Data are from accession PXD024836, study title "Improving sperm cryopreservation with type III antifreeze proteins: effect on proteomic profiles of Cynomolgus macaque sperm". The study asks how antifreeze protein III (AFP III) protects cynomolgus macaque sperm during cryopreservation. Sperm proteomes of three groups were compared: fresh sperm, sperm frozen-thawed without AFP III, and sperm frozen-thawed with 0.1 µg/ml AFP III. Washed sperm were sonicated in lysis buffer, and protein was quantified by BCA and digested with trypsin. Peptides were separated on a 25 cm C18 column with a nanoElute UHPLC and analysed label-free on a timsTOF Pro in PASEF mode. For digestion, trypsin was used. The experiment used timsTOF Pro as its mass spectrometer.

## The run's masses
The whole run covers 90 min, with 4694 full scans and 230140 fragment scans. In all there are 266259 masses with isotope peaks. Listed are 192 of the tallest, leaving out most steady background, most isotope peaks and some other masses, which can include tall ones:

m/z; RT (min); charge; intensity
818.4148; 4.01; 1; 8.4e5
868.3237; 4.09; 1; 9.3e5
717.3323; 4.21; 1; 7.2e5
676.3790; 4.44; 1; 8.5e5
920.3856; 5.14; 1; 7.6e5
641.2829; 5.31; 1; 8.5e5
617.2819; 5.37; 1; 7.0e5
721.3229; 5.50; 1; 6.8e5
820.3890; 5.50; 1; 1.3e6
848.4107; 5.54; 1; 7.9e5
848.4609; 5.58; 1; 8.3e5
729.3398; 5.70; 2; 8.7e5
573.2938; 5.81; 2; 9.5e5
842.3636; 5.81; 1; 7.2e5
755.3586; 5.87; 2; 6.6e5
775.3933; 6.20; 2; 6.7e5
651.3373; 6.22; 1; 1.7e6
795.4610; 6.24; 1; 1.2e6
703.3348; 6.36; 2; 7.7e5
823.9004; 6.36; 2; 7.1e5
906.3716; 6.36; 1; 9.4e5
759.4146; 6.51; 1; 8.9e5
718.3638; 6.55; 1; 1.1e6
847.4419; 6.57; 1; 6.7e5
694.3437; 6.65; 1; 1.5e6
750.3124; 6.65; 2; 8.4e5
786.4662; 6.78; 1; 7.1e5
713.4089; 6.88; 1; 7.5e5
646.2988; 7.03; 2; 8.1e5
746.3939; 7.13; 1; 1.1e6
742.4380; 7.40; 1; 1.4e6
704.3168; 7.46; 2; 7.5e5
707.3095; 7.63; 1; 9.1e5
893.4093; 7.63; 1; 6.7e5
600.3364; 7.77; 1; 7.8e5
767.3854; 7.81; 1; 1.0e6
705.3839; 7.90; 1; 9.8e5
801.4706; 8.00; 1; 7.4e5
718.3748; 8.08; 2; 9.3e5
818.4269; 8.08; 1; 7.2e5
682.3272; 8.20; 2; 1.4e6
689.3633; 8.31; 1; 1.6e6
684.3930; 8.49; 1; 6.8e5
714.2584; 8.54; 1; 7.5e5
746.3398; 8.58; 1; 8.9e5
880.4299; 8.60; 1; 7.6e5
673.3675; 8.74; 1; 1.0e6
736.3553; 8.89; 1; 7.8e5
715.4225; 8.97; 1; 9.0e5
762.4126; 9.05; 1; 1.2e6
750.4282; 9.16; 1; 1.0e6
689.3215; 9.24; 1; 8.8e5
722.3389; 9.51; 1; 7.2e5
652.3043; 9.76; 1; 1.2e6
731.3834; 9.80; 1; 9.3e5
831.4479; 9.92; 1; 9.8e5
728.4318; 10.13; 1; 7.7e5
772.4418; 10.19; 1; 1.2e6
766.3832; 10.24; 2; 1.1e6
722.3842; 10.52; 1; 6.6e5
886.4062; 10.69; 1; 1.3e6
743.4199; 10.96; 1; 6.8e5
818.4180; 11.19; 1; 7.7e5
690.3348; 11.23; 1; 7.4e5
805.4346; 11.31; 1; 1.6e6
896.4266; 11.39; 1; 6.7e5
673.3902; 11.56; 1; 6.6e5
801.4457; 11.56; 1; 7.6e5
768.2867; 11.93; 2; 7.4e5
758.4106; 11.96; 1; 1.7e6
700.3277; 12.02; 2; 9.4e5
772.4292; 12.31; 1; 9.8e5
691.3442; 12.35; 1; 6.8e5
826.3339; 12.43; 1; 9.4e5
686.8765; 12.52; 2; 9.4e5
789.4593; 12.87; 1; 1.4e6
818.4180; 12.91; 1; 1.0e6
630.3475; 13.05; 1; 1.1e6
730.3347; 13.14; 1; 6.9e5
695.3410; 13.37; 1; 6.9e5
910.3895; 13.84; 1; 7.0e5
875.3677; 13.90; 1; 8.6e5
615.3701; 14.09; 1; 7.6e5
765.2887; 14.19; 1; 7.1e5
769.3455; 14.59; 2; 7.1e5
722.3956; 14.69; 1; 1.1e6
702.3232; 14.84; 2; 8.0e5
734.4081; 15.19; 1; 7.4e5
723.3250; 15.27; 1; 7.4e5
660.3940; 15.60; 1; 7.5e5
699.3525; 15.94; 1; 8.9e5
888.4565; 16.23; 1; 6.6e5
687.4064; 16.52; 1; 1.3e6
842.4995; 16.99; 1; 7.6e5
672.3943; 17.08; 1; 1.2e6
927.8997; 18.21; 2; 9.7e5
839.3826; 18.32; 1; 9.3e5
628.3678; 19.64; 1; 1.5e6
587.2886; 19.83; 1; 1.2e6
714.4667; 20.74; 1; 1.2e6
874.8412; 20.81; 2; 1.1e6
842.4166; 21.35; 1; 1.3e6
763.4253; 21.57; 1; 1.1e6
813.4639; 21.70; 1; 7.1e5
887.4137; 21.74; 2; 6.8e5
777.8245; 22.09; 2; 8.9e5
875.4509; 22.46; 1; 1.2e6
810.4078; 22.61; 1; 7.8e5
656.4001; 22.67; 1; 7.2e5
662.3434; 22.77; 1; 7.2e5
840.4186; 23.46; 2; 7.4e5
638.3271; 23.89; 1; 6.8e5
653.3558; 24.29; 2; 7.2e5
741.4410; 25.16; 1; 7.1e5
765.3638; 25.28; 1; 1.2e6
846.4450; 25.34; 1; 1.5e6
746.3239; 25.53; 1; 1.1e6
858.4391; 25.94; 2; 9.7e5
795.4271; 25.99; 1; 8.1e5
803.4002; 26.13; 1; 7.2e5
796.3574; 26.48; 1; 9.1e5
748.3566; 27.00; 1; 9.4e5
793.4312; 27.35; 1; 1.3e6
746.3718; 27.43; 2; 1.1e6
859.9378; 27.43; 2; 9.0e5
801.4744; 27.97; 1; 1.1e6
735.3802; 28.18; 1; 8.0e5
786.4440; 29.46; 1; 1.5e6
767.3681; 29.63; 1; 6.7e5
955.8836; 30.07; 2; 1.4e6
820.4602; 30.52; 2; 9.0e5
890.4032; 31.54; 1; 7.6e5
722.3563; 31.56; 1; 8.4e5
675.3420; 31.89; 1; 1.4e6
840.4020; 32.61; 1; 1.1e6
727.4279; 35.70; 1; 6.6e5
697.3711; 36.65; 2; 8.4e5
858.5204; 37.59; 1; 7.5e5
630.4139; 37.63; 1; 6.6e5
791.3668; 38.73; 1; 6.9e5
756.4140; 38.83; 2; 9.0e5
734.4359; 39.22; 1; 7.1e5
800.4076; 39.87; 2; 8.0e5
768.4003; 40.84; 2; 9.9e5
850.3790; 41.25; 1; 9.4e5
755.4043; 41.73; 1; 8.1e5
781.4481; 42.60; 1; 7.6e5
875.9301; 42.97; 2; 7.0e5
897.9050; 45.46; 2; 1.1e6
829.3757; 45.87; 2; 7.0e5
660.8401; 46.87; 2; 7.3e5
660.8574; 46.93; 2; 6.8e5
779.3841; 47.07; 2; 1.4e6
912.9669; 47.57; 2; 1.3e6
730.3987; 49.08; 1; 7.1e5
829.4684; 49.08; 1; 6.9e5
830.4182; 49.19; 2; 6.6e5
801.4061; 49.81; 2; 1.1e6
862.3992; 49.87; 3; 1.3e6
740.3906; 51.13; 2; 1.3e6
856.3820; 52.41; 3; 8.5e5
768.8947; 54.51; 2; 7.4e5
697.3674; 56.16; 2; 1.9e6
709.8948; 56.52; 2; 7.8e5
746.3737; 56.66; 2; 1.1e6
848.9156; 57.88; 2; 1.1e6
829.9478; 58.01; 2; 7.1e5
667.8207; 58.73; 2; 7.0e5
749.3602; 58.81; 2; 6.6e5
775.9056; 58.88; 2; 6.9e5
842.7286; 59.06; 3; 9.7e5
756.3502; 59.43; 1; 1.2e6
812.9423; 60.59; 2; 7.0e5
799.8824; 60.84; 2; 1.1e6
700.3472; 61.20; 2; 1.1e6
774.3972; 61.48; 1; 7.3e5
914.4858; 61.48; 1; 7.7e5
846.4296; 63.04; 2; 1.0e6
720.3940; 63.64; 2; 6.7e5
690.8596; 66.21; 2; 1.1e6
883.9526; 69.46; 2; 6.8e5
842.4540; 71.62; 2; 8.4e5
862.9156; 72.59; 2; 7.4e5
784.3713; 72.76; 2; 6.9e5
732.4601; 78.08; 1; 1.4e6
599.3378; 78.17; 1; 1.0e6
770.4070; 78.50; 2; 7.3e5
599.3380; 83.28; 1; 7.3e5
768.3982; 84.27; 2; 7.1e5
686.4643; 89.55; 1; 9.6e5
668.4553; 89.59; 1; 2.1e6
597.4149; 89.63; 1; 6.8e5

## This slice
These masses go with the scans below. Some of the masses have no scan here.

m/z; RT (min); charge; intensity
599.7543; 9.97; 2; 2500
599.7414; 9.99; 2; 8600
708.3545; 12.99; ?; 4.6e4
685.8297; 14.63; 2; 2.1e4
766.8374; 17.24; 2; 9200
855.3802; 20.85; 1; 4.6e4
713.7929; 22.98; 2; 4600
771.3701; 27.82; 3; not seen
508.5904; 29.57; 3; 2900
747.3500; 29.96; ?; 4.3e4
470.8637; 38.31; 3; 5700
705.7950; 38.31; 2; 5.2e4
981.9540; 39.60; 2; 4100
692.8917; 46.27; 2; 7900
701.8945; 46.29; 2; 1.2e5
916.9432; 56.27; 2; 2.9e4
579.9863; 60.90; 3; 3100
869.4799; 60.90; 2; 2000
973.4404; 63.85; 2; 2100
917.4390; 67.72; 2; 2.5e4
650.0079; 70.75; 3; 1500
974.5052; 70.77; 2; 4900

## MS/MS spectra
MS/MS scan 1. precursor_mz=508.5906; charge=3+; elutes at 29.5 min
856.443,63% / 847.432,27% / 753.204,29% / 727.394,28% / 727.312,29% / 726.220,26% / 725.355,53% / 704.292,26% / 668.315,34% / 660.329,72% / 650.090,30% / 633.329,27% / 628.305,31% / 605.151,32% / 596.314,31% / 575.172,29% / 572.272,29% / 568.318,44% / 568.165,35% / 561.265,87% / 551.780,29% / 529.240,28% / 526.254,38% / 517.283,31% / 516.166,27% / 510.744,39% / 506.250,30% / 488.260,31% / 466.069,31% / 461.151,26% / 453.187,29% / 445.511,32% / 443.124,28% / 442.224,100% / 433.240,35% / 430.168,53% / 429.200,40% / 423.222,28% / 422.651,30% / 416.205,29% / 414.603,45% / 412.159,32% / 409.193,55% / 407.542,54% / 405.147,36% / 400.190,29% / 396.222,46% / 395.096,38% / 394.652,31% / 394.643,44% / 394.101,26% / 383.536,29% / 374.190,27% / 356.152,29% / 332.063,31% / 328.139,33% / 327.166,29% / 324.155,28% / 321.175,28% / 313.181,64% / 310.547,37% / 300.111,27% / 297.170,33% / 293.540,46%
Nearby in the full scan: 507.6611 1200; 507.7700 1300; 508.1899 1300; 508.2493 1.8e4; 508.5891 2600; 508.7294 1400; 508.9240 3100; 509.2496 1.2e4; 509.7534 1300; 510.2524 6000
Possible sequences: no confident match

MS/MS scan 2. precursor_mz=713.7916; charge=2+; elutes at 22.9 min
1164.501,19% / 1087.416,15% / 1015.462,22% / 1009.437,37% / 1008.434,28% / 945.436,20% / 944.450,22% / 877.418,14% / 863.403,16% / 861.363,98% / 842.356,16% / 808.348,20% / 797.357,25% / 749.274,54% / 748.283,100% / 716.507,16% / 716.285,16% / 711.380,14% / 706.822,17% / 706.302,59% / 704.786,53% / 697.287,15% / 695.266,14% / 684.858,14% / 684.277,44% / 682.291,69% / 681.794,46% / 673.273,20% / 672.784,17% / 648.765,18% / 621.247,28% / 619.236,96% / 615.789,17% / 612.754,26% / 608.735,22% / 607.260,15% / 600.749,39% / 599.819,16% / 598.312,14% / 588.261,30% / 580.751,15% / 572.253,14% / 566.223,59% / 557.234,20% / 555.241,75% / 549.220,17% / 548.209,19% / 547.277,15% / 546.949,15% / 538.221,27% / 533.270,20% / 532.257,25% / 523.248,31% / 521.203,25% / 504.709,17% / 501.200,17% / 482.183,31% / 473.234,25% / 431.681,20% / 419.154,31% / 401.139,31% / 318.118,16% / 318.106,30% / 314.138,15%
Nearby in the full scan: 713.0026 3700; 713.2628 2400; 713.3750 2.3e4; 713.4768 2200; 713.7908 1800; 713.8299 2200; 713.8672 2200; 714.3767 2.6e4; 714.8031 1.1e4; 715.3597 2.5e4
Possible sequences:
* MADTFLEHM(ox)C(cam)R: 99%
Assigned peaks:
1164.501,19% [?] / 1087.416,15% [?] / 1015.462,22% [?] / 1009.437,37% [?] / 1008.434,28% [y7+] / 945.436,20% [?] / 944.450,22% [?] / 877.418,14% [?] / 863.403,16% [?] / 861.363,98% [y6+] / 842.356,16% [?] / 808.348,20% [b7+] / 797.357,25% [?] / 749.274,54% [?] / 748.283,100% [y5+] / 716.507,16% [?] / 716.285,16% [?] / 711.380,14% [?] / 706.822,17% [?] / 706.302,59% [?] / 704.786,53% [precursor-H2O++] / 697.287,15% [?] / 695.266,14% [?] / 684.858,14% [?] / 684.277,44% [?] / 682.291,69% [precursor-CH4SO++ M+1] / 681.794,46% [precursor-CH4SO++] / 673.273,20% [?] / 672.784,17% [?] / 648.765,18% [?] / 621.247,28% [?] / 619.236,96% [y4+] / 615.789,17% [?] / 612.754,26% [y9++] / 608.735,22% [?] / 607.260,15% [?] / 600.749,39% [?] / 599.819,16% [?] / 598.312,14% [?] / 588.261,30% [?] / 580.751,15% [?] / 572.253,14% [?] / 566.223,59% [b5+] / 557.234,20% [?] / 555.241,75% [y8++] / 549.220,17% [?] / 548.209,19% [b5-H2O+] / 547.277,15% [?] / 546.949,15% [?] / 538.221,27% [?] / 533.270,20% [?] / 532.257,25% [?] / 523.248,31% [?] / 521.203,25% [?] / 504.709,17% [y7++] / 501.200,17% [?] / 482.183,31% [y3+] / 473.234,25% [?] / 431.681,20% [?] / 419.154,31% [b4+] / 401.139,31% [b4-H2O+] / 318.118,16% [y2-NH3+] / 318.106,30% [b3+] / 314.138,15% [?]

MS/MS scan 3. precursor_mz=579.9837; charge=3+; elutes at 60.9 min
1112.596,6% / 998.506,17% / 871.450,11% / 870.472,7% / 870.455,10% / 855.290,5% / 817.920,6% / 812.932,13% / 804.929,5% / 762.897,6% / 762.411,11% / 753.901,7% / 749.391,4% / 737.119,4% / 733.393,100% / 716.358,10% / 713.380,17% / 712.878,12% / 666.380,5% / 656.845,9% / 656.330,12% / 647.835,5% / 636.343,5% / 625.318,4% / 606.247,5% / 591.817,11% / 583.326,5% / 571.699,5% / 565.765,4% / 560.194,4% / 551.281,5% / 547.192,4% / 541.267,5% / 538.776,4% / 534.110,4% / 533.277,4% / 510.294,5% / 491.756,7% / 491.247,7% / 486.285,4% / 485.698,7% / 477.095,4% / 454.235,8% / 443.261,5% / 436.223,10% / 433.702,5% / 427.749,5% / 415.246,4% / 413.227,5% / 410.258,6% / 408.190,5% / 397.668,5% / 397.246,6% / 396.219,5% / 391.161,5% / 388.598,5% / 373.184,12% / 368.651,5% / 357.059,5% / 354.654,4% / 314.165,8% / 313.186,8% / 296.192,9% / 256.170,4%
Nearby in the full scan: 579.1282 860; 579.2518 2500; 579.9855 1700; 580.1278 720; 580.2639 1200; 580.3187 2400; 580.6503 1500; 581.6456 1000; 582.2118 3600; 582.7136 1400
Possible sequences:
* ITVLEALQHPFQVSR: 99%
Assigned peaks:
1112.596,6% [?] / 998.506,17% [y8+] / 871.450,11% [?] / 870.472,7% [?] / 870.455,10% [y7+] / 855.290,5% [?] / 817.920,6% [?] / 812.932,13% [y14++] / 804.929,5% [?] / 762.897,6% [?] / 762.411,11% [y13++] / 753.901,7% [y13-NH3++] / 749.391,4% [?] / 737.119,4% [?] / 733.393,100% [y6+] / 716.358,10% [y6-NH3+] / 713.380,17% [y12++ M+1] / 712.878,12% [y12++] / 666.380,5% [?] / 656.845,9% [?] / 656.330,12% [y11++] / 647.835,5% [?] / 636.343,5% [y5+] / 625.318,4% [?] / 606.247,5% [?] / 591.817,11% [y10++] / 583.326,5% [?] / 571.699,5% [?] / 565.765,4% [?] / 560.194,4% [?] / 551.281,5% [?] / 547.192,4% [?] / 541.267,5% [?] / 538.776,4% [?] / 534.110,4% [?] / 533.277,4% [?] / 510.294,5% [?] / 491.756,7% [?] / 491.247,7% [y8-NH3++] / 486.285,4% [?] / 485.698,7% [?] / 477.095,4% [?] / 454.235,8% [?] / 443.261,5% [?] / 436.223,10% [?] / 433.702,5% [?] / 427.749,5% [?] / 415.246,4% [?] / 413.227,5% [?] / 410.258,6% [?] / 408.190,5% [?] / 397.668,5% [?] / 397.246,6% [?] / 396.219,5% [?] / 391.161,5% [?] / 388.598,5% [?] / 373.184,12% [int(PFQ)] / 368.651,5% [?] / 357.059,5% [?] / 354.654,4% [?] / 314.165,8% [int(LEA)] / 313.186,8% [int(ALQ)] / 296.192,9% [b3-H2O+] / 256.170,4% [?]

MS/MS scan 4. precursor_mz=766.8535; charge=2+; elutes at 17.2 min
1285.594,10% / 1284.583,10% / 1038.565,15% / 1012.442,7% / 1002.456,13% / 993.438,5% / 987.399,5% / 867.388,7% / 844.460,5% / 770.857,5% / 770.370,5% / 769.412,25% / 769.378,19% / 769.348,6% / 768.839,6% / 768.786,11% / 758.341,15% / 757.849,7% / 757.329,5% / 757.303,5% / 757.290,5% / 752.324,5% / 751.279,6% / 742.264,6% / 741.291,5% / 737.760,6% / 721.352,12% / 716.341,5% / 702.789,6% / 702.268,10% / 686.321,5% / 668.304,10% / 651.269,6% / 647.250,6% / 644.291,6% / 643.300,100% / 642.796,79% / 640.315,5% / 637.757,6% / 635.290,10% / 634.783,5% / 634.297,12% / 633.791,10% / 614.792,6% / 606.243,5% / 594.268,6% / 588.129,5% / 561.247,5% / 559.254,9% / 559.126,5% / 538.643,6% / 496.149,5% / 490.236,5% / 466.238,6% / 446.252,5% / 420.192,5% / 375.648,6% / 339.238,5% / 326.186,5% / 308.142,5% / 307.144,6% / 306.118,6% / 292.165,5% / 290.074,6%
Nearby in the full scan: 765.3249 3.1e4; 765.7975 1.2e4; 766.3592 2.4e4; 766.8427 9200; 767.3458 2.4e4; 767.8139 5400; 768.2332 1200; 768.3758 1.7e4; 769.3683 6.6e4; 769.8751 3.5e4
Possible sequences:
* TFPANHTISQEC(cam)K: 99%
Assigned peaks:
1285.594,10% [y11+ M+1] / 1284.583,10% [y11+] / 1038.565,15% [?] / 1012.442,7% [?] / 1002.456,13% [y8+] / 993.438,5% [?] / 987.399,5% [?] / 867.388,7% [?] / 844.460,5% [?] / 770.857,5% [?] / 770.370,5% [?] / 769.412,25% [?] / 769.378,19% [?] / 769.348,6% [b7+] / 768.839,6% [?] / 768.786,11% [?] / 758.341,15% [precursor-NH3++] / 757.849,7% [precursor-H2O++] / 757.329,5% [?] / 757.303,5% [?] / 757.290,5% [?] / 752.324,5% [b7-NH3+] / 751.279,6% [?] / 742.264,6% [?] / 741.291,5% [?] / 737.760,6% [?] / 721.352,12% [?] / 716.341,5% [y12++] / 702.789,6% [?] / 702.268,10% [?] / 686.321,5% [?] / 668.304,10% [b6+] / 651.269,6% [y5+] / 647.250,6% [?] / 644.291,6% [?] / 643.300,100% [y11++ M+1] / 642.796,79% [y11++] / 640.315,5% [a6+] / 637.757,6% [?] / 635.290,10% [?] / 634.783,5% [?] / 634.297,12% [y11-H2O++ M+1] / 633.791,10% [y11-H2O++] / 614.792,6% [?] / 606.243,5% [?] / 594.268,6% [y10++] / 588.129,5% [?] / 561.247,5% [?] / 559.254,9% [?] / 559.126,5% [?] / 538.643,6% [?] / 496.149,5% [?] / 490.236,5% [?] / 466.238,6% [int(NHTI)] / 446.252,5% [?] / 420.192,5% [int(PANH)] / 375.648,6% [?] / 339.238,5% [?] / 326.186,5% [?] / 308.142,5% [?] / 307.144,6% [y2+] / 306.118,6% [?] / 292.165,5% [?] / 290.074,6% [?]

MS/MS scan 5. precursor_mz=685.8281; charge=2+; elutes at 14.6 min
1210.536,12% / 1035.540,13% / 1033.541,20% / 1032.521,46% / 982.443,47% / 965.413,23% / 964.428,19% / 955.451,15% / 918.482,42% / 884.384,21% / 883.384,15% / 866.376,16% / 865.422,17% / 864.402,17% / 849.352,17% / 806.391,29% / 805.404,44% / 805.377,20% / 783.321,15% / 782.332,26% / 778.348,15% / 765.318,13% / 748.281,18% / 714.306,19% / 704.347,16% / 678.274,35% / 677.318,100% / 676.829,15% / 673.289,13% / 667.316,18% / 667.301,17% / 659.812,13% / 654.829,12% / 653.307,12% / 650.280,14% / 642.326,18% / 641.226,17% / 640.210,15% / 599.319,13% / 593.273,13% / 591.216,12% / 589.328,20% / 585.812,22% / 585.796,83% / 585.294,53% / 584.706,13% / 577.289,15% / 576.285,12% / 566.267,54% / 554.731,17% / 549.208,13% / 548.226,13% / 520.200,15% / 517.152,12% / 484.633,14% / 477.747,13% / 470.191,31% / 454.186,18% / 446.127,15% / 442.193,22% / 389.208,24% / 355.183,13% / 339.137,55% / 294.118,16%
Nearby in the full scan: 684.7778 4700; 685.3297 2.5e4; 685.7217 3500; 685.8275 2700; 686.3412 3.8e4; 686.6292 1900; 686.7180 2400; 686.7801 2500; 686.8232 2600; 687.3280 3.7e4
Possible sequences:
* SNHNLTDTVQNK: 99%
Assigned peaks:
1210.536,12% [?] / 1035.540,13% [?] / 1033.541,20% [?] / 1032.521,46% [y9+] / 982.443,47% [b9+] / 965.413,23% [b9-NH3+] / 964.428,19% [b9-H2O+] / 955.451,15% [?] / 918.482,42% [y8+] / 884.384,21% [?] / 883.384,15% [b8+] / 866.376,16% [b8-NH3+] / 865.422,17% [?] / 864.402,17% [?] / 849.352,17% [?] / 806.391,29% [?] / 805.404,44% [y7+] / 805.377,20% [?] / 783.321,15% [?] / 782.332,26% [b7+] / 778.348,15% [?] / 765.318,13% [b7-NH3+] / 748.281,18% [?] / 714.306,19% [?] / 704.347,16% [y6+] / 678.274,35% [?] / 677.318,100% [precursor-NH3++] / 676.829,15% [precursor-H2O++] / 673.289,13% [?] / 667.316,18% [b6+] / 667.301,17% [?] / 659.812,13% [?] / 654.829,12% [?] / 653.307,12% [?] / 650.280,14% [b6-NH3+] / 642.326,18% [y11++] / 641.226,17% [?] / 640.210,15% [?] / 599.319,13% [?] / 593.273,13% [?] / 591.216,12% [?] / 589.328,20% [y5+] / 585.812,22% [?] / 585.796,83% [?] / 585.294,53% [y10++] / 584.706,13% [?] / 577.289,15% [?] / 576.285,12% [y10-H2O++] / 566.267,54% [b5+] / 554.731,17% [?] / 549.208,13% [?] / 548.226,13% [?] / 520.200,15% [?] / 517.152,12% [?] / 484.633,14% [?] / 477.747,13% [?] / 470.191,31% [?] / 454.186,18% [?] / 446.127,15% [?] / 442.193,22% [b8++] / 389.208,24% [y3+] / 355.183,13% [?] / 339.137,55% [b3+] / 294.118,16% [?]

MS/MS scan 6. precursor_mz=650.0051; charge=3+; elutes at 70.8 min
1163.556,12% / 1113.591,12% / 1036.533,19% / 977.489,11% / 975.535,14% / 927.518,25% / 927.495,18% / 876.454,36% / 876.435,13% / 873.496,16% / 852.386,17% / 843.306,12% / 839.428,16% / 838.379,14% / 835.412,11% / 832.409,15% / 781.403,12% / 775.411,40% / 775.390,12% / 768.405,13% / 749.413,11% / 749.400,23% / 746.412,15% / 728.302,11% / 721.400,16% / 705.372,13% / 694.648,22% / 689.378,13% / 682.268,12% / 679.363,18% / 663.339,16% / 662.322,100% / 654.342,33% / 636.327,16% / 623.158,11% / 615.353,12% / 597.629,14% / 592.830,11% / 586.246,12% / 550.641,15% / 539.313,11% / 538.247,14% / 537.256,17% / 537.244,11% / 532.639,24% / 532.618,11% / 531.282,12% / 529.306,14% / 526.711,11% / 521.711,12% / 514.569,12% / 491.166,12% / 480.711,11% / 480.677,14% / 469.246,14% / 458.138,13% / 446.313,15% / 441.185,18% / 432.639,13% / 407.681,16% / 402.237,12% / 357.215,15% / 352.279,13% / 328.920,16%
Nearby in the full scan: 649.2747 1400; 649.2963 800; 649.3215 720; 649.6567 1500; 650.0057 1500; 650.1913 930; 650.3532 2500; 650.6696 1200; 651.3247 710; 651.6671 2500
Possible sequences:
* ISQEPVLFGTTIMENIR: 90%
Assigned peaks:
1163.556,12% [?] / 1113.591,12% [?] / 1036.533,19% [?] / 977.489,11% [y8+] / 975.535,14% [?] / 927.518,25% [?] / 927.495,18% [?] / 876.454,36% [y7+] / 876.435,13% [?] / 873.496,16% [?] / 852.386,17% [?] / 843.306,12% [?] / 839.428,16% [?] / 838.379,14% [?] / 835.412,11% [?] / 832.409,15% [?] / 781.403,12% [?] / 775.411,40% [y6+] / 775.390,12% [?] / 768.405,13% [?] / 749.413,11% [b7-H2O+] / 749.400,23% [?] / 746.412,15% [?] / 728.302,11% [?] / 721.400,16% [?] / 705.372,13% [?] / 694.648,22% [?] / 689.378,13% [?] / 682.268,12% [?] / 679.363,18% [?] / 663.339,16% [?] / 662.322,100% [y5+] / 654.342,33% [b6+] / 636.327,16% [b6-H2O+] / 623.158,11% [?] / 615.353,12% [?] / 597.629,14% [?] / 592.830,11% [?] / 586.246,12% [?] / 550.641,15% [?] / 539.313,11% [?] / 538.247,14% [b5-NH3+] / 537.256,17% [b5-H2O+] / 537.244,11% [?] / 532.639,24% [?] / 532.618,11% [?] / 531.282,12% [y4+] / 529.306,14% [?] / 526.711,11% [?] / 521.711,12% [?] / 514.569,12% [?] / 491.166,12% [?] / 480.711,11% [?] / 480.677,14% [?] / 469.246,14% [?] / 458.138,13% [?] / 446.313,15% [?] / 441.185,18% [?] / 432.639,13% [?] / 407.681,16% [?] / 402.237,12% [y3+] / 357.215,15% [?] / 352.279,13% [?] / 328.920,16% [?]

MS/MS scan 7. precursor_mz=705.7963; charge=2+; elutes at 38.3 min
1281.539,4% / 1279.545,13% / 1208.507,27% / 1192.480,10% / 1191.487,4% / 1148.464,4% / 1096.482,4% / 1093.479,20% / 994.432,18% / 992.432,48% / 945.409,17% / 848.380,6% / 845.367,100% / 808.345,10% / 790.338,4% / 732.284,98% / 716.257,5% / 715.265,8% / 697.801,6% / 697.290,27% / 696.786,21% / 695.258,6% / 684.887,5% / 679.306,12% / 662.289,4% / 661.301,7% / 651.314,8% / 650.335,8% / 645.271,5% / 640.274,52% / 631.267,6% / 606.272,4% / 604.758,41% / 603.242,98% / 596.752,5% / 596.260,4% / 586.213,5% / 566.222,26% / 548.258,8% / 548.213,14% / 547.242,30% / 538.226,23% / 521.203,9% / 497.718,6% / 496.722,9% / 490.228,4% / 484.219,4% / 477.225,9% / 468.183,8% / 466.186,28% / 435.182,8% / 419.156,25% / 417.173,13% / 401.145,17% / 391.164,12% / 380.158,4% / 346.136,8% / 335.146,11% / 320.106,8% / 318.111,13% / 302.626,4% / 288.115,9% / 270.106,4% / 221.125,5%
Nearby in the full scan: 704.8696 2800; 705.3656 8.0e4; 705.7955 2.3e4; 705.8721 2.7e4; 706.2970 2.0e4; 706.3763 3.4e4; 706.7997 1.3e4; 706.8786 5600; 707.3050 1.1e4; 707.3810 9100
Relative to scan 2, this peptide measures about 15.99 Da lighter. Shared peaks include that scan's b3+, b4+, b5+ and b7+. Moved by the same mass: scan 2's y3+ to 466.186, y4+ to 603.242, y5+ to 732.284, y6+ to 845.367, y7+ to 992.432.
Possible sequences:
* MADTFLEHMC(cam)R: 99%
Assigned peaks:
1281.539,4% [?] / 1279.545,13% [y10+] / 1208.507,27% [y9+] / 1192.480,10% [?] / 1191.487,4% [y9-NH3+] / 1148.464,4% [?] / 1096.482,4% [?] / 1093.479,20% [y8+] / 994.432,18% [?] / 992.432,48% [y7+] / 945.409,17% [b8+] / 848.380,6% [?] / 845.367,100% [y6+] / 808.345,10% [b7+] / 790.338,4% [b7-H2O+] / 732.284,98% [y5+] / 716.257,5% [?] / 715.265,8% [y5-NH3+] / 697.801,6% [?] / 697.290,27% [precursor-H2O++ M+1] / 696.786,21% [precursor-H2O++] / 695.258,6% [?] / 684.887,5% [?] / 679.306,12% [b6+] / 662.289,4% [?] / 661.301,7% [b6-H2O+] / 651.314,8% [a6+] / 650.335,8% [?] / 645.271,5% [?] / 640.274,52% [y10++] / 631.267,6% [y10-H2O++] / 606.272,4% [?] / 604.758,41% [y9++] / 603.242,98% [y4+] / 596.752,5% [?] / 596.260,4% [?] / 586.213,5% [y4-NH3+] / 566.222,26% [b5+] / 548.258,8% [?] / 548.213,14% [b5-H2O+] / 547.242,30% [y8++] / 538.226,23% [a5+] / 521.203,9% [?] / 497.718,6% [?] / 496.722,9% [y7++] / 490.228,4% [?] / 484.219,4% [?] / 477.225,9% [?] / 468.183,8% [?] / 466.186,28% [y3+] / 435.182,8% [int(ADTF)] / 419.156,25% [b4+] / 417.173,13% [?] / 401.145,17% [b4-H2O+] / 391.164,12% [?] / 380.158,4% [?] / 346.136,8% [?] / 335.146,11% [y2+] / 320.106,8% [?] / 318.111,13% [b3+] / 302.626,4% [?] / 288.115,9% [int(ADT)] / 270.106,4% [int(ADT-H2O)] / 221.125,5% [?]

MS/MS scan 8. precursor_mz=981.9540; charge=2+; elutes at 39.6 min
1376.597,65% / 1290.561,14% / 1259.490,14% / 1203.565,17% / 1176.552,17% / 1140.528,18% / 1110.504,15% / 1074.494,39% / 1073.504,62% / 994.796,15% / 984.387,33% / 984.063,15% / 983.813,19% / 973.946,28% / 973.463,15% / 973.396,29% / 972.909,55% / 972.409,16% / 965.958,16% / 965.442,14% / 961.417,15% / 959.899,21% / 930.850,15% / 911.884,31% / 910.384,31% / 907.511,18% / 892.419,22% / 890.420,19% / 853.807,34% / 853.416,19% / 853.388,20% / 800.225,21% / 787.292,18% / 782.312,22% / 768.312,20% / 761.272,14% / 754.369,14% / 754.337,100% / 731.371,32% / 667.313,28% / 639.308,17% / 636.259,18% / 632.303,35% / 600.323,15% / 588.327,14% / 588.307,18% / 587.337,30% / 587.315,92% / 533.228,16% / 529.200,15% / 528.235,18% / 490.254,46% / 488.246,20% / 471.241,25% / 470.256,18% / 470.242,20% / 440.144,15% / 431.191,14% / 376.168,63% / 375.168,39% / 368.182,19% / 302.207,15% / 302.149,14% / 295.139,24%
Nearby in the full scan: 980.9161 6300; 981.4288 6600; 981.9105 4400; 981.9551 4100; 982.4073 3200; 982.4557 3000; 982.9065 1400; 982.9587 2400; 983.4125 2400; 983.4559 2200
Possible sequences:
* C(cam)ITLVSSEGYVSSNYAGR: 90%
Assigned peaks:
1376.597,65% [y13+] / 1290.561,14% [?] / 1259.490,14% [?] / 1203.565,17% [?] / 1176.552,17% [?] / 1140.528,18% [?] / 1110.504,15% [b10+] / 1074.494,39% [?] / 1073.504,62% [y10+] / 994.796,15% [?] / 984.387,33% [?] / 984.063,15% [?] / 983.813,19% [?] / 973.946,28% [?] / 973.463,15% [precursor-NH3++] / 973.396,29% [?] / 972.909,55% [?] / 972.409,16% [?] / 965.958,16% [?] / 965.442,14% [?] / 961.417,15% [?] / 959.899,21% [?] / 930.850,15% [?] / 911.884,31% [?] / 910.384,31% [?] / 907.511,18% [?] / 892.419,22% [?] / 890.420,19% [b8+] / 853.807,34% [?] / 853.416,19% [y8+] / 853.388,20% [?] / 800.225,21% [?] / 787.292,18% [?] / 782.312,22% [?] / 768.312,20% [?] / 761.272,14% [?] / 754.369,14% [?] / 754.337,100% [y7+] / 731.371,32% [?] / 667.313,28% [y6+] / 639.308,17% [?] / 636.259,18% [?] / 632.303,35% [?] / 600.323,15% [?] / 588.327,14% [?] / 588.307,18% [?] / 587.337,30% [?] / 587.315,92% [b5+] / 533.228,16% [?] / 529.200,15% [?] / 528.235,18% [y10-H2O++] / 490.254,46% [?] / 488.246,20% [b4+] / 471.241,25% [?] / 470.256,18% [?] / 470.242,20% [b4-H2O+] / 440.144,15% [?] / 431.191,14% [?] / 376.168,63% [?] / 375.168,39% [b3+] / 368.182,19% [?] / 302.207,15% [?] / 302.149,14% [?] / 295.139,24% [?]

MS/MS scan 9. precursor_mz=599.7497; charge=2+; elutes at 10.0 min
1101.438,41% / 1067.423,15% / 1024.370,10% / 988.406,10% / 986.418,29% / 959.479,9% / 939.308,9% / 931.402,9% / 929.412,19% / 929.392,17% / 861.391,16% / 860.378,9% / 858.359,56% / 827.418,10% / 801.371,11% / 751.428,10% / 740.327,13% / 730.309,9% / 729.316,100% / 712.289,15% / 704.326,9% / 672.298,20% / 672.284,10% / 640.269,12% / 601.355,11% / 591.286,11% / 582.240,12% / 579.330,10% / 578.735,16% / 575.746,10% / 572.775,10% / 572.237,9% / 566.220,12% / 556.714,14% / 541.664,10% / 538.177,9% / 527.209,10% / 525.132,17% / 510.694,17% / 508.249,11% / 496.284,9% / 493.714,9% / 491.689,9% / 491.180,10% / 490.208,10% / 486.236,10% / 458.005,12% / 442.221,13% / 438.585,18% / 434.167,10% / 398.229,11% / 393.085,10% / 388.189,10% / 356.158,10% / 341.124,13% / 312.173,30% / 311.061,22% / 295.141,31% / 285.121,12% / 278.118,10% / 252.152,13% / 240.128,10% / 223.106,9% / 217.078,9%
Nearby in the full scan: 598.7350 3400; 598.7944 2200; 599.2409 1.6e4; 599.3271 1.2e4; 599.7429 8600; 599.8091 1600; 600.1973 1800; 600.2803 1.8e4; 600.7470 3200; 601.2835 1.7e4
Possible sequences:
* PDGAEGSGTDHR: 99%
Assigned peaks:
1101.438,41% [y11+] / 1067.423,15% [?] / 1024.370,10% [b11+] / 988.406,10% [?] / 986.418,29% [y10+] / 959.479,9% [?] / 939.308,9% [?] / 931.402,9% [?] / 929.412,19% [y9+] / 929.392,17% [?] / 861.391,16% [?] / 860.378,9% [?] / 858.359,56% [y8+] / 827.418,10% [?] / 801.371,11% [?] / 751.428,10% [?] / 740.327,13% [?] / 730.309,9% [?] / 729.316,100% [y7+] / 712.289,15% [y7-NH3+] / 704.326,9% [?] / 672.298,20% [y6+] / 672.284,10% [?] / 640.269,12% [?] / 601.355,11% [?] / 591.286,11% [?] / 582.240,12% [?] / 579.330,10% [?] / 578.735,16% [?] / 575.746,10% [?] / 572.775,10% [?] / 572.237,9% [?] / 566.220,12% [?] / 556.714,14% [?] / 541.664,10% [?] / 538.177,9% [?] / 527.209,10% [b6+] / 525.132,17% [?] / 510.694,17% [?] / 508.249,11% [?] / 496.284,9% [?] / 493.714,9% [y10++] / 491.689,9% [?] / 491.180,10% [?] / 490.208,10% [?] / 486.236,10% [?] / 458.005,12% [?] / 442.221,13% [?] / 438.585,18% [?] / 434.167,10% [?] / 398.229,11% [?] / 393.085,10% [?] / 388.189,10% [?] / 356.158,10% [y7-H2O++] / 341.124,13% [?] / 312.173,30% [y2+] / 311.061,22% [?] / 295.141,31% [?] / 285.121,12% [?] / 278.118,10% [?] / 252.152,13% [?] / 240.128,10% [?] / 223.106,9% [?] / 217.078,9% [?]

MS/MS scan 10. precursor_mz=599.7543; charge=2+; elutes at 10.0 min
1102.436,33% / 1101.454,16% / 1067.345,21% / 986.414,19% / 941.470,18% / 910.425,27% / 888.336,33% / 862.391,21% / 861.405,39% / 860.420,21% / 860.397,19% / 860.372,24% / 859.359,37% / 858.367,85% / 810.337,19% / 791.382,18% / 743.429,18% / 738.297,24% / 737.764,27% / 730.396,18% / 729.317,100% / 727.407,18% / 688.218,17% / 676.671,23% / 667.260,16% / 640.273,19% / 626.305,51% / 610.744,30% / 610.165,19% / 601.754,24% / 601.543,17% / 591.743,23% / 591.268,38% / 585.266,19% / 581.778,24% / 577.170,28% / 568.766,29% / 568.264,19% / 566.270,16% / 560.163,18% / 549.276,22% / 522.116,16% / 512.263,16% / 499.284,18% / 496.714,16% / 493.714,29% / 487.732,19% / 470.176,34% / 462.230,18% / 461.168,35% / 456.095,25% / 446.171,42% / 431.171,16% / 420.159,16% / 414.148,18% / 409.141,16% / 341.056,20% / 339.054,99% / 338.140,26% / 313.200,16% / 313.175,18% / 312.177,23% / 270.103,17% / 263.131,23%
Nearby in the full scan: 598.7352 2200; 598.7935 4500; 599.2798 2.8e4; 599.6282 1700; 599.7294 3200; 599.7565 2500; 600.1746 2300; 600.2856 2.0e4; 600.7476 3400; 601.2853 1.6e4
Same precursor as scan 9 and at about the same time. Recurring here: scan 9's y2+, y7+, y8+, y10+, y10++ and y11+.
Possible sequences:
* PDGAEGSGTDHR: 99%
Assigned peaks:
1102.436,33% [?] / 1101.454,16% [y11+] / 1067.345,21% [?] / 986.414,19% [y10+] / 941.470,18% [?] / 910.425,27% [?] / 888.336,33% [?] / 862.391,21% [?] / 861.405,39% [?] / 860.420,21% [?] / 860.397,19% [?] / 860.372,24% [?] / 859.359,37% [?] / 858.367,85% [y8+] / 810.337,19% [?] / 791.382,18% [?] / 743.429,18% [?] / 738.297,24% [?] / 737.764,27% [?] / 730.396,18% [?] / 729.317,100% [y7+] / 727.407,18% [?] / 688.218,17% [?] / 676.671,23% [?] / 667.260,16% [?] / 640.273,19% [?] / 626.305,51% [?] / 610.744,30% [?] / 610.165,19% [?] / 601.754,24% [?] / 601.543,17% [?] / 591.743,23% [?] / 591.268,38% [?] / 585.266,19% [y5+] / 581.778,24% [?] / 577.170,28% [?] / 568.766,29% [?] / 568.264,19% [?] / 566.270,16% [?] / 560.163,18% [?] / 549.276,22% [?] / 522.116,16% [?] / 512.263,16% [?] / 499.284,18% [?] / 496.714,16% [?] / 493.714,29% [y10++] / 487.732,19% [?] / 470.176,34% [b5+] / 462.230,18% [?] / 461.168,35% [?] / 456.095,25% [?] / 446.171,42% [?] / 431.171,16% [?] / 420.159,16% [?] / 414.148,18% [?] / 409.141,16% [?] / 341.056,20% [?] / 339.054,99% [?] / 338.140,26% [?] / 313.200,16% [?] / 313.175,18% [?] / 312.177,23% [y2+] / 270.103,17% [b3+] / 263.131,23% [?]

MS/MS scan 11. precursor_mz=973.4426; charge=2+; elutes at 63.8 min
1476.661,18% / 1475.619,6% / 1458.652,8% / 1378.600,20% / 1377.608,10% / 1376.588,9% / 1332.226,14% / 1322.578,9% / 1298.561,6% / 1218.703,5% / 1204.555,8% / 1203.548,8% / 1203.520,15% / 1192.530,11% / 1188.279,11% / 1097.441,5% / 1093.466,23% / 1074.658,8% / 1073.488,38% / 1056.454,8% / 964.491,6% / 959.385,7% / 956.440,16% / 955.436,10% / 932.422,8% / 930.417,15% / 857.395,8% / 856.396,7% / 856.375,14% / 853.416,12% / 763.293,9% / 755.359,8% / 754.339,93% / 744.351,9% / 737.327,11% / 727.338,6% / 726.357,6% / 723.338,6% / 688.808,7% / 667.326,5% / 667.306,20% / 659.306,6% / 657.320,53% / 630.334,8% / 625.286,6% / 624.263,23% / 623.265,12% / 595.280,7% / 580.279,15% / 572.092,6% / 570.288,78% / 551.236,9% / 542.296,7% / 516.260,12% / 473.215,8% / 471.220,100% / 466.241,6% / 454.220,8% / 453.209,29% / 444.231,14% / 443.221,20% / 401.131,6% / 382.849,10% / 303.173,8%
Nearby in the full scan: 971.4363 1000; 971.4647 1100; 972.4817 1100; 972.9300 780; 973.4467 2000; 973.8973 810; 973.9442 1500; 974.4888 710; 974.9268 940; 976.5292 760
Compared with scan 8, the neutral mass is about 17.02 Da lighter. The peaks in common include scan 8's y6+, y7+, y8+, y10+ and y13+. Shifted by that mass: scan 8's b4+ to 471.220, b5+ to 570.288, b10+ to 1093.466.
Possible sequences:
* C(pyrocam)ITLVSSEGYVSSNYAGR: 70%
Assigned peaks:
1476.661,18% [?] / 1475.619,6% [?] / 1458.652,8% [y14-NH3+] / 1378.600,20% [?] / 1377.608,10% [?] / 1376.588,9% [y13+] / 1332.226,14% [?] / 1322.578,9% [?] / 1298.561,6% [?] / 1218.703,5% [?] / 1204.555,8% [?] / 1203.548,8% [?] / 1203.520,15% [?] / 1192.530,11% [b11+] / 1188.279,11% [?] / 1097.441,5% [?] / 1093.466,23% [b10+] / 1074.658,8% [?] / 1073.488,38% [y10+] / 1056.454,8% [y10-NH3+] / 964.491,6% [?] / 959.385,7% [?] / 956.440,16% [?] / 955.436,10% [?] / 932.422,8% [?] / 930.417,15% [b9+] / 857.395,8% [?] / 856.396,7% [?] / 856.375,14% [?] / 853.416,12% [y8+] / 763.293,9% [?] / 755.359,8% [?] / 754.339,93% [y7+] / 744.351,9% [b7+] / 737.327,11% [y7-NH3+] / 727.338,6% [?] / 726.357,6% [?] / 723.338,6% [?] / 688.808,7% [y13++] / 667.326,5% [?] / 667.306,20% [y6+] / 659.306,6% [?] / 657.320,53% [b6+] / 630.334,8% [?] / 625.286,6% [?] / 624.263,23% [?] / 623.265,12% [?] / 595.280,7% [?] / 580.279,15% [y5+] / 572.092,6% [?] / 570.288,78% [b5+] / 551.236,9% [?] / 542.296,7% [a5+] / 516.260,12% [?] / 473.215,8% [?] / 471.220,100% [b4+] / 466.241,6% [y4+] / 454.220,8% [?] / 453.209,29% [b4-H2O+] / 444.231,14% [?] / 443.221,20% [?] / 401.131,6% [?] / 382.849,10% [?] / 303.173,8% [y3+]

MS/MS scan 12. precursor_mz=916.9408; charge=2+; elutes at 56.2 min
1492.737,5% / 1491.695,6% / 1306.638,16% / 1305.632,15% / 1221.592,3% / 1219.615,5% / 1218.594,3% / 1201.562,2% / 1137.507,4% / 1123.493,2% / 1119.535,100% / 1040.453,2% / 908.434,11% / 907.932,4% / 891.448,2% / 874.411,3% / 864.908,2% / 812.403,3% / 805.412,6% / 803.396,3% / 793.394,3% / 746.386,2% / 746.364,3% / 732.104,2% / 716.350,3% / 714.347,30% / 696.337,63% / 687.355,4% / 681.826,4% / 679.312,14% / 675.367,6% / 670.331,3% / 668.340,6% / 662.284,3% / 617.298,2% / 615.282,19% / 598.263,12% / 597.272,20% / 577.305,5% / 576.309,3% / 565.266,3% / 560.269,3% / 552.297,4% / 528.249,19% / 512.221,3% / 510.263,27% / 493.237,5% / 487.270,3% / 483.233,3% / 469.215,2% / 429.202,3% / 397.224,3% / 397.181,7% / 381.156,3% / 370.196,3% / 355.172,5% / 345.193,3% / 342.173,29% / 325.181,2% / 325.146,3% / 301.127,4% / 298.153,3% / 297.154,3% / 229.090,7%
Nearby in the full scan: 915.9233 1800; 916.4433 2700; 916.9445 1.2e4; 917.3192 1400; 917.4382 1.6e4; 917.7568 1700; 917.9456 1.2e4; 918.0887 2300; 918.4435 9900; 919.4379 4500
Possible sequences:
* NNIWSVPMSEVSQVSR: 99%
Assigned peaks:
1492.737,5% [?] / 1491.695,6% [y13+] / 1306.638,16% [y12+ M+1] / 1305.632,15% [y12+] / 1221.592,3% [?] / 1219.615,5% [?] / 1218.594,3% [y11+] / 1201.562,2% [y11-NH3+] / 1137.507,4% [?] / 1123.493,2% [?] / 1119.535,100% [y10+] / 1040.453,2% [?] / 908.434,11% [precursor-NH3++] / 907.932,4% [precursor-H2O++] / 891.448,2% [y8+] / 874.411,3% [y8-NH3+] / 864.908,2% [?] / 812.403,3% [?] / 805.412,6% [?] / 803.396,3% [?] / 793.394,3% [b7-H2O+] / 746.386,2% [?] / 746.364,3% [y13++] / 732.104,2% [?] / 716.350,3% [?] / 714.347,30% [b6+] / 696.337,63% [b6-H2O+] / 687.355,4% [?] / 681.826,4% [?] / 679.312,14% [?] / 675.367,6% [y6+] / 670.331,3% [?] / 668.340,6% [?] / 662.284,3% [?] / 617.298,2% [?] / 615.282,19% [b5+] / 598.263,12% [b5-NH3+] / 597.272,20% [b5-H2O+] / 577.305,5% [?] / 576.309,3% [y5+] / 565.266,3% [?] / 560.269,3% [y10++] / 552.297,4% [?] / 528.249,19% [b4+] / 512.221,3% [?] / 510.263,27% [?] / 493.237,5% [?] / 487.270,3% [?] / 483.233,3% [?] / 469.215,2% [?] / 429.202,3% [?] / 397.224,3% [?] / 397.181,7% [?] / 381.156,3% [?] / 370.196,3% [?] / 355.172,5% [?] / 345.193,3% [?] / 342.173,29% [b3+] / 325.181,2% [?] / 325.146,3% [b3-NH3+] / 301.127,4% [?] / 298.153,3% [?] / 297.154,3% [?] / 229.090,7% [b2+]

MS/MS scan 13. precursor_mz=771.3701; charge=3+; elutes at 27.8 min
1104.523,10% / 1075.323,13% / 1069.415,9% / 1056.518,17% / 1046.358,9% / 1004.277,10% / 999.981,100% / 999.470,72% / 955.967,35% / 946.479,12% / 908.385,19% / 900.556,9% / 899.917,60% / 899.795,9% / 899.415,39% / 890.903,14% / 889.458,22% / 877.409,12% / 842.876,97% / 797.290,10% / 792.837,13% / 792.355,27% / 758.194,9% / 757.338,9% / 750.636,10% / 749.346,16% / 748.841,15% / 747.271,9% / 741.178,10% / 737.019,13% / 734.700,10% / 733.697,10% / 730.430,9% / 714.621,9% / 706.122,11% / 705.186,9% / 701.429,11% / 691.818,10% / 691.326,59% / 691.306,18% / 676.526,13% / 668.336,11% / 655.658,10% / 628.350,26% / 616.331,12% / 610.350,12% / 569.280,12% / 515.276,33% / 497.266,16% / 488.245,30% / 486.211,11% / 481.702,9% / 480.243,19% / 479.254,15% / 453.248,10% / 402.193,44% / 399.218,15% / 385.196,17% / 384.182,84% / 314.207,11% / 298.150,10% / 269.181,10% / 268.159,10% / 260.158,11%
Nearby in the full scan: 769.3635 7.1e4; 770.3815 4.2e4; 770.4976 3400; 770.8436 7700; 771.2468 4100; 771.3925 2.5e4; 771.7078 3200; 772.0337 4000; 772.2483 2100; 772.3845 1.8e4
Possible sequences:
* NSISLITSDPEEHC(cam)LKPESR: 99%
Assigned peaks:
1104.523,10% [?] / 1075.323,13% [?] / 1069.415,9% [?] / 1056.518,17% [?] / 1046.358,9% [?] / 1004.277,10% [?] / 999.981,100% [?] / 999.470,72% [y17++] / 955.967,35% [y16++] / 946.479,12% [?] / 908.385,19% [?] / 900.556,9% [?] / 899.917,60% [y15++ M+1] / 899.795,9% [?] / 899.415,39% [y15++] / 890.903,14% [y15-NH3++] / 889.458,22% [y7+] / 877.409,12% [?] / 842.876,97% [y14++] / 797.290,10% [?] / 792.837,13% [?] / 792.355,27% [b14++] / 758.194,9% [?] / 757.338,9% [?] / 750.636,10% [?] / 749.346,16% [y12++ M+1] / 748.841,15% [y12++] / 747.271,9% [?] / 741.178,10% [?] / 737.019,13% [?] / 734.700,10% [?] / 733.697,10% [?] / 730.430,9% [?] / 714.621,9% [?] / 706.122,11% [?] / 705.186,9% [?] / 701.429,11% [?] / 691.818,10% [?] / 691.326,59% [y11++] / 691.306,18% [?] / 676.526,13% [?] / 668.336,11% [?] / 655.658,10% [?] / 628.350,26% [b6+] / 616.331,12% [y5+] / 610.350,12% [b6-H2O+] / 569.280,12% [y9-H2O++] / 515.276,33% [b5+] / 497.266,16% [b5-H2O+] / 488.245,30% [y4+] / 486.211,11% [?] / 481.702,9% [?] / 480.243,19% [?] / 479.254,15% [?] / 453.248,10% [?] / 402.193,44% [b4+] / 399.218,15% [?] / 385.196,17% [?] / 384.182,84% [b4-H2O+] / 314.207,11% [int(ISL)] / 298.150,10% [?] / 269.181,10% [?] / 268.159,10% [?] / 260.158,11% [?]

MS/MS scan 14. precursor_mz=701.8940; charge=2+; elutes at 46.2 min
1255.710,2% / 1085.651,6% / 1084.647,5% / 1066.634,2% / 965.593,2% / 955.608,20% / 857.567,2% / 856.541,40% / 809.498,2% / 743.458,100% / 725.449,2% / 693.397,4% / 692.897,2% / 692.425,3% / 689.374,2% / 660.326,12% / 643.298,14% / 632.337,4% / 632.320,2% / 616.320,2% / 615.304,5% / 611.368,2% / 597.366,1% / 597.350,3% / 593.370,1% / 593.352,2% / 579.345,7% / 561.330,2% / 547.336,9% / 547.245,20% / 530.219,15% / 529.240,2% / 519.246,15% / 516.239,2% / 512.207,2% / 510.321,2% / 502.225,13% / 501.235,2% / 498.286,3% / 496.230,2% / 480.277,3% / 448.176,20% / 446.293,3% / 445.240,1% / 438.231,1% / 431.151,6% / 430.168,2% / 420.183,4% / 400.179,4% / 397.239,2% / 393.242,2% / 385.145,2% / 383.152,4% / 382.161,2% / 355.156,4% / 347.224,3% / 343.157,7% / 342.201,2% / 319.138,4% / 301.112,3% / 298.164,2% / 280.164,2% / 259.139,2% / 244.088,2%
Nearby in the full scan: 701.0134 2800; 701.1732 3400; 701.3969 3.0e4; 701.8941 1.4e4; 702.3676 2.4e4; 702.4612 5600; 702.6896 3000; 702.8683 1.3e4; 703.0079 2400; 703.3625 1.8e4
Possible sequences:
* FGNEVIPVTVTVK: 99%
Assigned peaks:
1255.710,2% [y12+] / 1085.651,6% [y10+ M+1] / 1084.647,5% [y10+] / 1066.634,2% [y10-H2O+] / 965.593,2% [?] / 955.608,20% [y9+] / 857.567,2% [?] / 856.541,40% [y8+] / 809.498,2% [?] / 743.458,100% [y7+] / 725.449,2% [y7-H2O+] / 693.397,4% [?] / 692.897,2% [?] / 692.425,3% [?] / 689.374,2% [?] / 660.326,12% [b6+] / 643.298,14% [b6-NH3+] / 632.337,4% [a6+] / 632.320,2% [?] / 616.320,2% [?] / 615.304,5% [?] / 611.368,2% [?] / 597.366,1% [?] / 597.350,3% [int(PVTVTV)] / 593.370,1% [?] / 593.352,2% [?] / 579.345,7% [?] / 561.330,2% [?] / 547.336,9% [y5+] / 547.245,20% [b5+] / 530.219,15% [b5-NH3+] / 529.240,2% [b5-H2O+] / 519.246,15% [?] / 516.239,2% [?] / 512.207,2% [?] / 510.321,2% [?] / 502.225,13% [?] / 501.235,2% [?] / 498.286,3% [int(PVTVT)] / 496.230,2% [?] / 480.277,3% [?] / 448.176,20% [b4+] / 446.293,3% [y4+] / 445.240,1% [?] / 438.231,1% [?] / 431.151,6% [b4-NH3+] / 430.168,2% [b4-H2O+] / 420.183,4% [a4+] / 400.179,4% [int(GNEV)] / 397.239,2% [int(PVTV)] / 393.242,2% [?] / 385.145,2% [?] / 383.152,4% [?] / 382.161,2% [?] / 355.156,4% [?] / 347.224,3% [y3+] / 343.157,7% [int(NEV)] / 342.201,2% [int(EVI)] / 319.138,4% [b3+] / 301.112,3% [int(GNE)] / 298.164,2% [?] / 280.164,2% [?] / 259.139,2% [?] / 244.088,2% [int(NE)]

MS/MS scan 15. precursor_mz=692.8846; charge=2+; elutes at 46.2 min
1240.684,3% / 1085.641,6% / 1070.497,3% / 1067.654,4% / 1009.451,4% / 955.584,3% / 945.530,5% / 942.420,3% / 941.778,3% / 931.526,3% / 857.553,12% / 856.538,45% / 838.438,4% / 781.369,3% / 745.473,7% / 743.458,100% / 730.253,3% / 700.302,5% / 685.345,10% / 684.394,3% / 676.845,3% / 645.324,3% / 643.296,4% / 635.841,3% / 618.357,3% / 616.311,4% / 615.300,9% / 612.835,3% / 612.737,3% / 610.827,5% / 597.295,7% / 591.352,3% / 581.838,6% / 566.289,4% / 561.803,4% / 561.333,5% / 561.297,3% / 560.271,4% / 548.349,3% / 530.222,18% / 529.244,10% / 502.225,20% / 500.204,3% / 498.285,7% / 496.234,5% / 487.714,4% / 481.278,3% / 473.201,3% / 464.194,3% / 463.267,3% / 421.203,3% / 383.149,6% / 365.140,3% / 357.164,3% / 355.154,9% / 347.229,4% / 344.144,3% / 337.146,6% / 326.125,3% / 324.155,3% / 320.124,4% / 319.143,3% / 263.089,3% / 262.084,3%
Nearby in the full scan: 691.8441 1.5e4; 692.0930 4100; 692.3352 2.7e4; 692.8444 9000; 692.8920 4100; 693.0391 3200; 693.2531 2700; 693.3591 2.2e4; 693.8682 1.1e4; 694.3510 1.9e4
Possible sequences: no reliable match

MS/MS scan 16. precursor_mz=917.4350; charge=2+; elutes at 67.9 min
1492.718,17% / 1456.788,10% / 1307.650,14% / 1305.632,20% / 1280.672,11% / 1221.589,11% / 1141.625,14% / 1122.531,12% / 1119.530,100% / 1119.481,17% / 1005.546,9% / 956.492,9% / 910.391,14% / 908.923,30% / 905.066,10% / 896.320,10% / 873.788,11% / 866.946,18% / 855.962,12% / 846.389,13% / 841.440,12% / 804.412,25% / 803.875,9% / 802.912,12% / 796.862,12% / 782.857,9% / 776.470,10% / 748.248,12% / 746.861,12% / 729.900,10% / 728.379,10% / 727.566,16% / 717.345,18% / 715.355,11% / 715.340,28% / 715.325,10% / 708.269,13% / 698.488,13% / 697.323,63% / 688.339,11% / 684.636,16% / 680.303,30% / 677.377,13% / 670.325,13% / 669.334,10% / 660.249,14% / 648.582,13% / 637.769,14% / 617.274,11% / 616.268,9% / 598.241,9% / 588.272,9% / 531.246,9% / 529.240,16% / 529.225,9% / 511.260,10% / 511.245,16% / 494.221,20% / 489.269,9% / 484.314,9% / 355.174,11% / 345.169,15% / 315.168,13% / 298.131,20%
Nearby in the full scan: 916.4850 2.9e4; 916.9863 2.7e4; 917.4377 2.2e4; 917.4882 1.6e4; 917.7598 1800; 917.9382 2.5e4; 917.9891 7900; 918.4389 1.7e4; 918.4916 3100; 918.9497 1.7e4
Possible sequences:
* N(deam)NIWSVPMSEVSQVSR: 45%
* NN(deam)IWSVPMSEVSQVSR: 25%
The peaks do not settle the modification site.
Assigned peaks, assuming the first:
1492.718,17% [?] / 1456.788,10% [?] / 1307.650,14% [?] / 1305.632,20% [y12+] / 1280.672,11% [?] / 1221.589,11% [?] / 1141.625,14% [?] / 1122.531,12% [?] / 1119.530,100% [y10+] / 1119.481,17% [?] / 1005.546,9% [?] / 956.492,9% [?] / 910.391,14% [?] / 908.923,30% [precursor-NH3++] / 905.066,10% [?] / 896.320,10% [?] / 873.788,11% [?] / 866.946,18% [?] / 855.962,12% [?] / 846.389,13% [?] / 841.440,12% [?] / 804.412,25% [y7+] / 803.875,9% [?] / 802.912,12% [y14++] / 796.862,12% [?] / 782.857,9% [?] / 776.470,10% [?] / 748.248,12% [?] / 746.861,12% [?] / 729.900,10% [?] / 728.379,10% [?] / 727.566,16% [?] / 717.345,18% [?] / 715.355,11% [?] / 715.340,28% [b6+] / 715.325,10% [?] / 708.269,13% [?] / 698.488,13% [?] / 697.323,63% [b6-H2O+] / 688.339,11% [?] / 684.636,16% [?] / 680.303,30% [?] / 677.377,13% [?] / 670.325,13% [?] / 669.334,10% [?] / 660.249,14% [?] / 648.582,13% [?] / 637.769,14% [?] / 617.274,11% [?] / 616.268,9% [b5+] / 598.241,9% [?] / 588.272,9% [a5+] / 531.246,9% [?] / 529.240,16% [b4+] / 529.225,9% [?] / 511.260,10% [?] / 511.245,16% [?] / 494.221,20% [?] / 489.269,9% [y4+] / 484.314,9% [?] / 355.174,11% [?] / 345.169,15% [?] / 315.168,13% [a3+] / 298.131,20% [?]

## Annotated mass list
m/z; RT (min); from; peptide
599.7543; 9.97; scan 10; PDGAEGSGTDHR
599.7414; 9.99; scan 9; PDGAEGSGTDHR
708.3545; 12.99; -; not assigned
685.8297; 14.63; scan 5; SNHNLTDTVQNK
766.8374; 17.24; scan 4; TFPANHTISQEC(cam)K
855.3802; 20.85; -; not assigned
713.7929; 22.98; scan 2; MADTFLEHM(ox)C(cam)R
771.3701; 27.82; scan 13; NSISLITSDPEEHC(cam)LKPESR
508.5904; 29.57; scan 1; not assigned
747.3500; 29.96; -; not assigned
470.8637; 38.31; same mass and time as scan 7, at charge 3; MADTFLEHMC(cam)R
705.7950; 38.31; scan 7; MADTFLEHMC(cam)R
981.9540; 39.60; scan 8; C(cam)ITLVSSEGYVSSNYAGR
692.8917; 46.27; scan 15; not assigned
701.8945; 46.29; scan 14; FGNEVIPVTVTVK
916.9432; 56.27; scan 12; NNIWSVPMSEVSQVSR
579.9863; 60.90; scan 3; ITVLEALQHPFQVSR
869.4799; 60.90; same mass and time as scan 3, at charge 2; ITVLEALQHPFQVSR
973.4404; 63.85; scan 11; C(pyrocam)ITLVSSEGYVSSNYAGR (uncertain)
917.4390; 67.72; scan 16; N(deam)NIWSVPMSEVSQVSR (only a guess)
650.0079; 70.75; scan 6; ISQEPVLFGTTIMENIR
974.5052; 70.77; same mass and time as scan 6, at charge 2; ISQEPVLFGTTIMENIR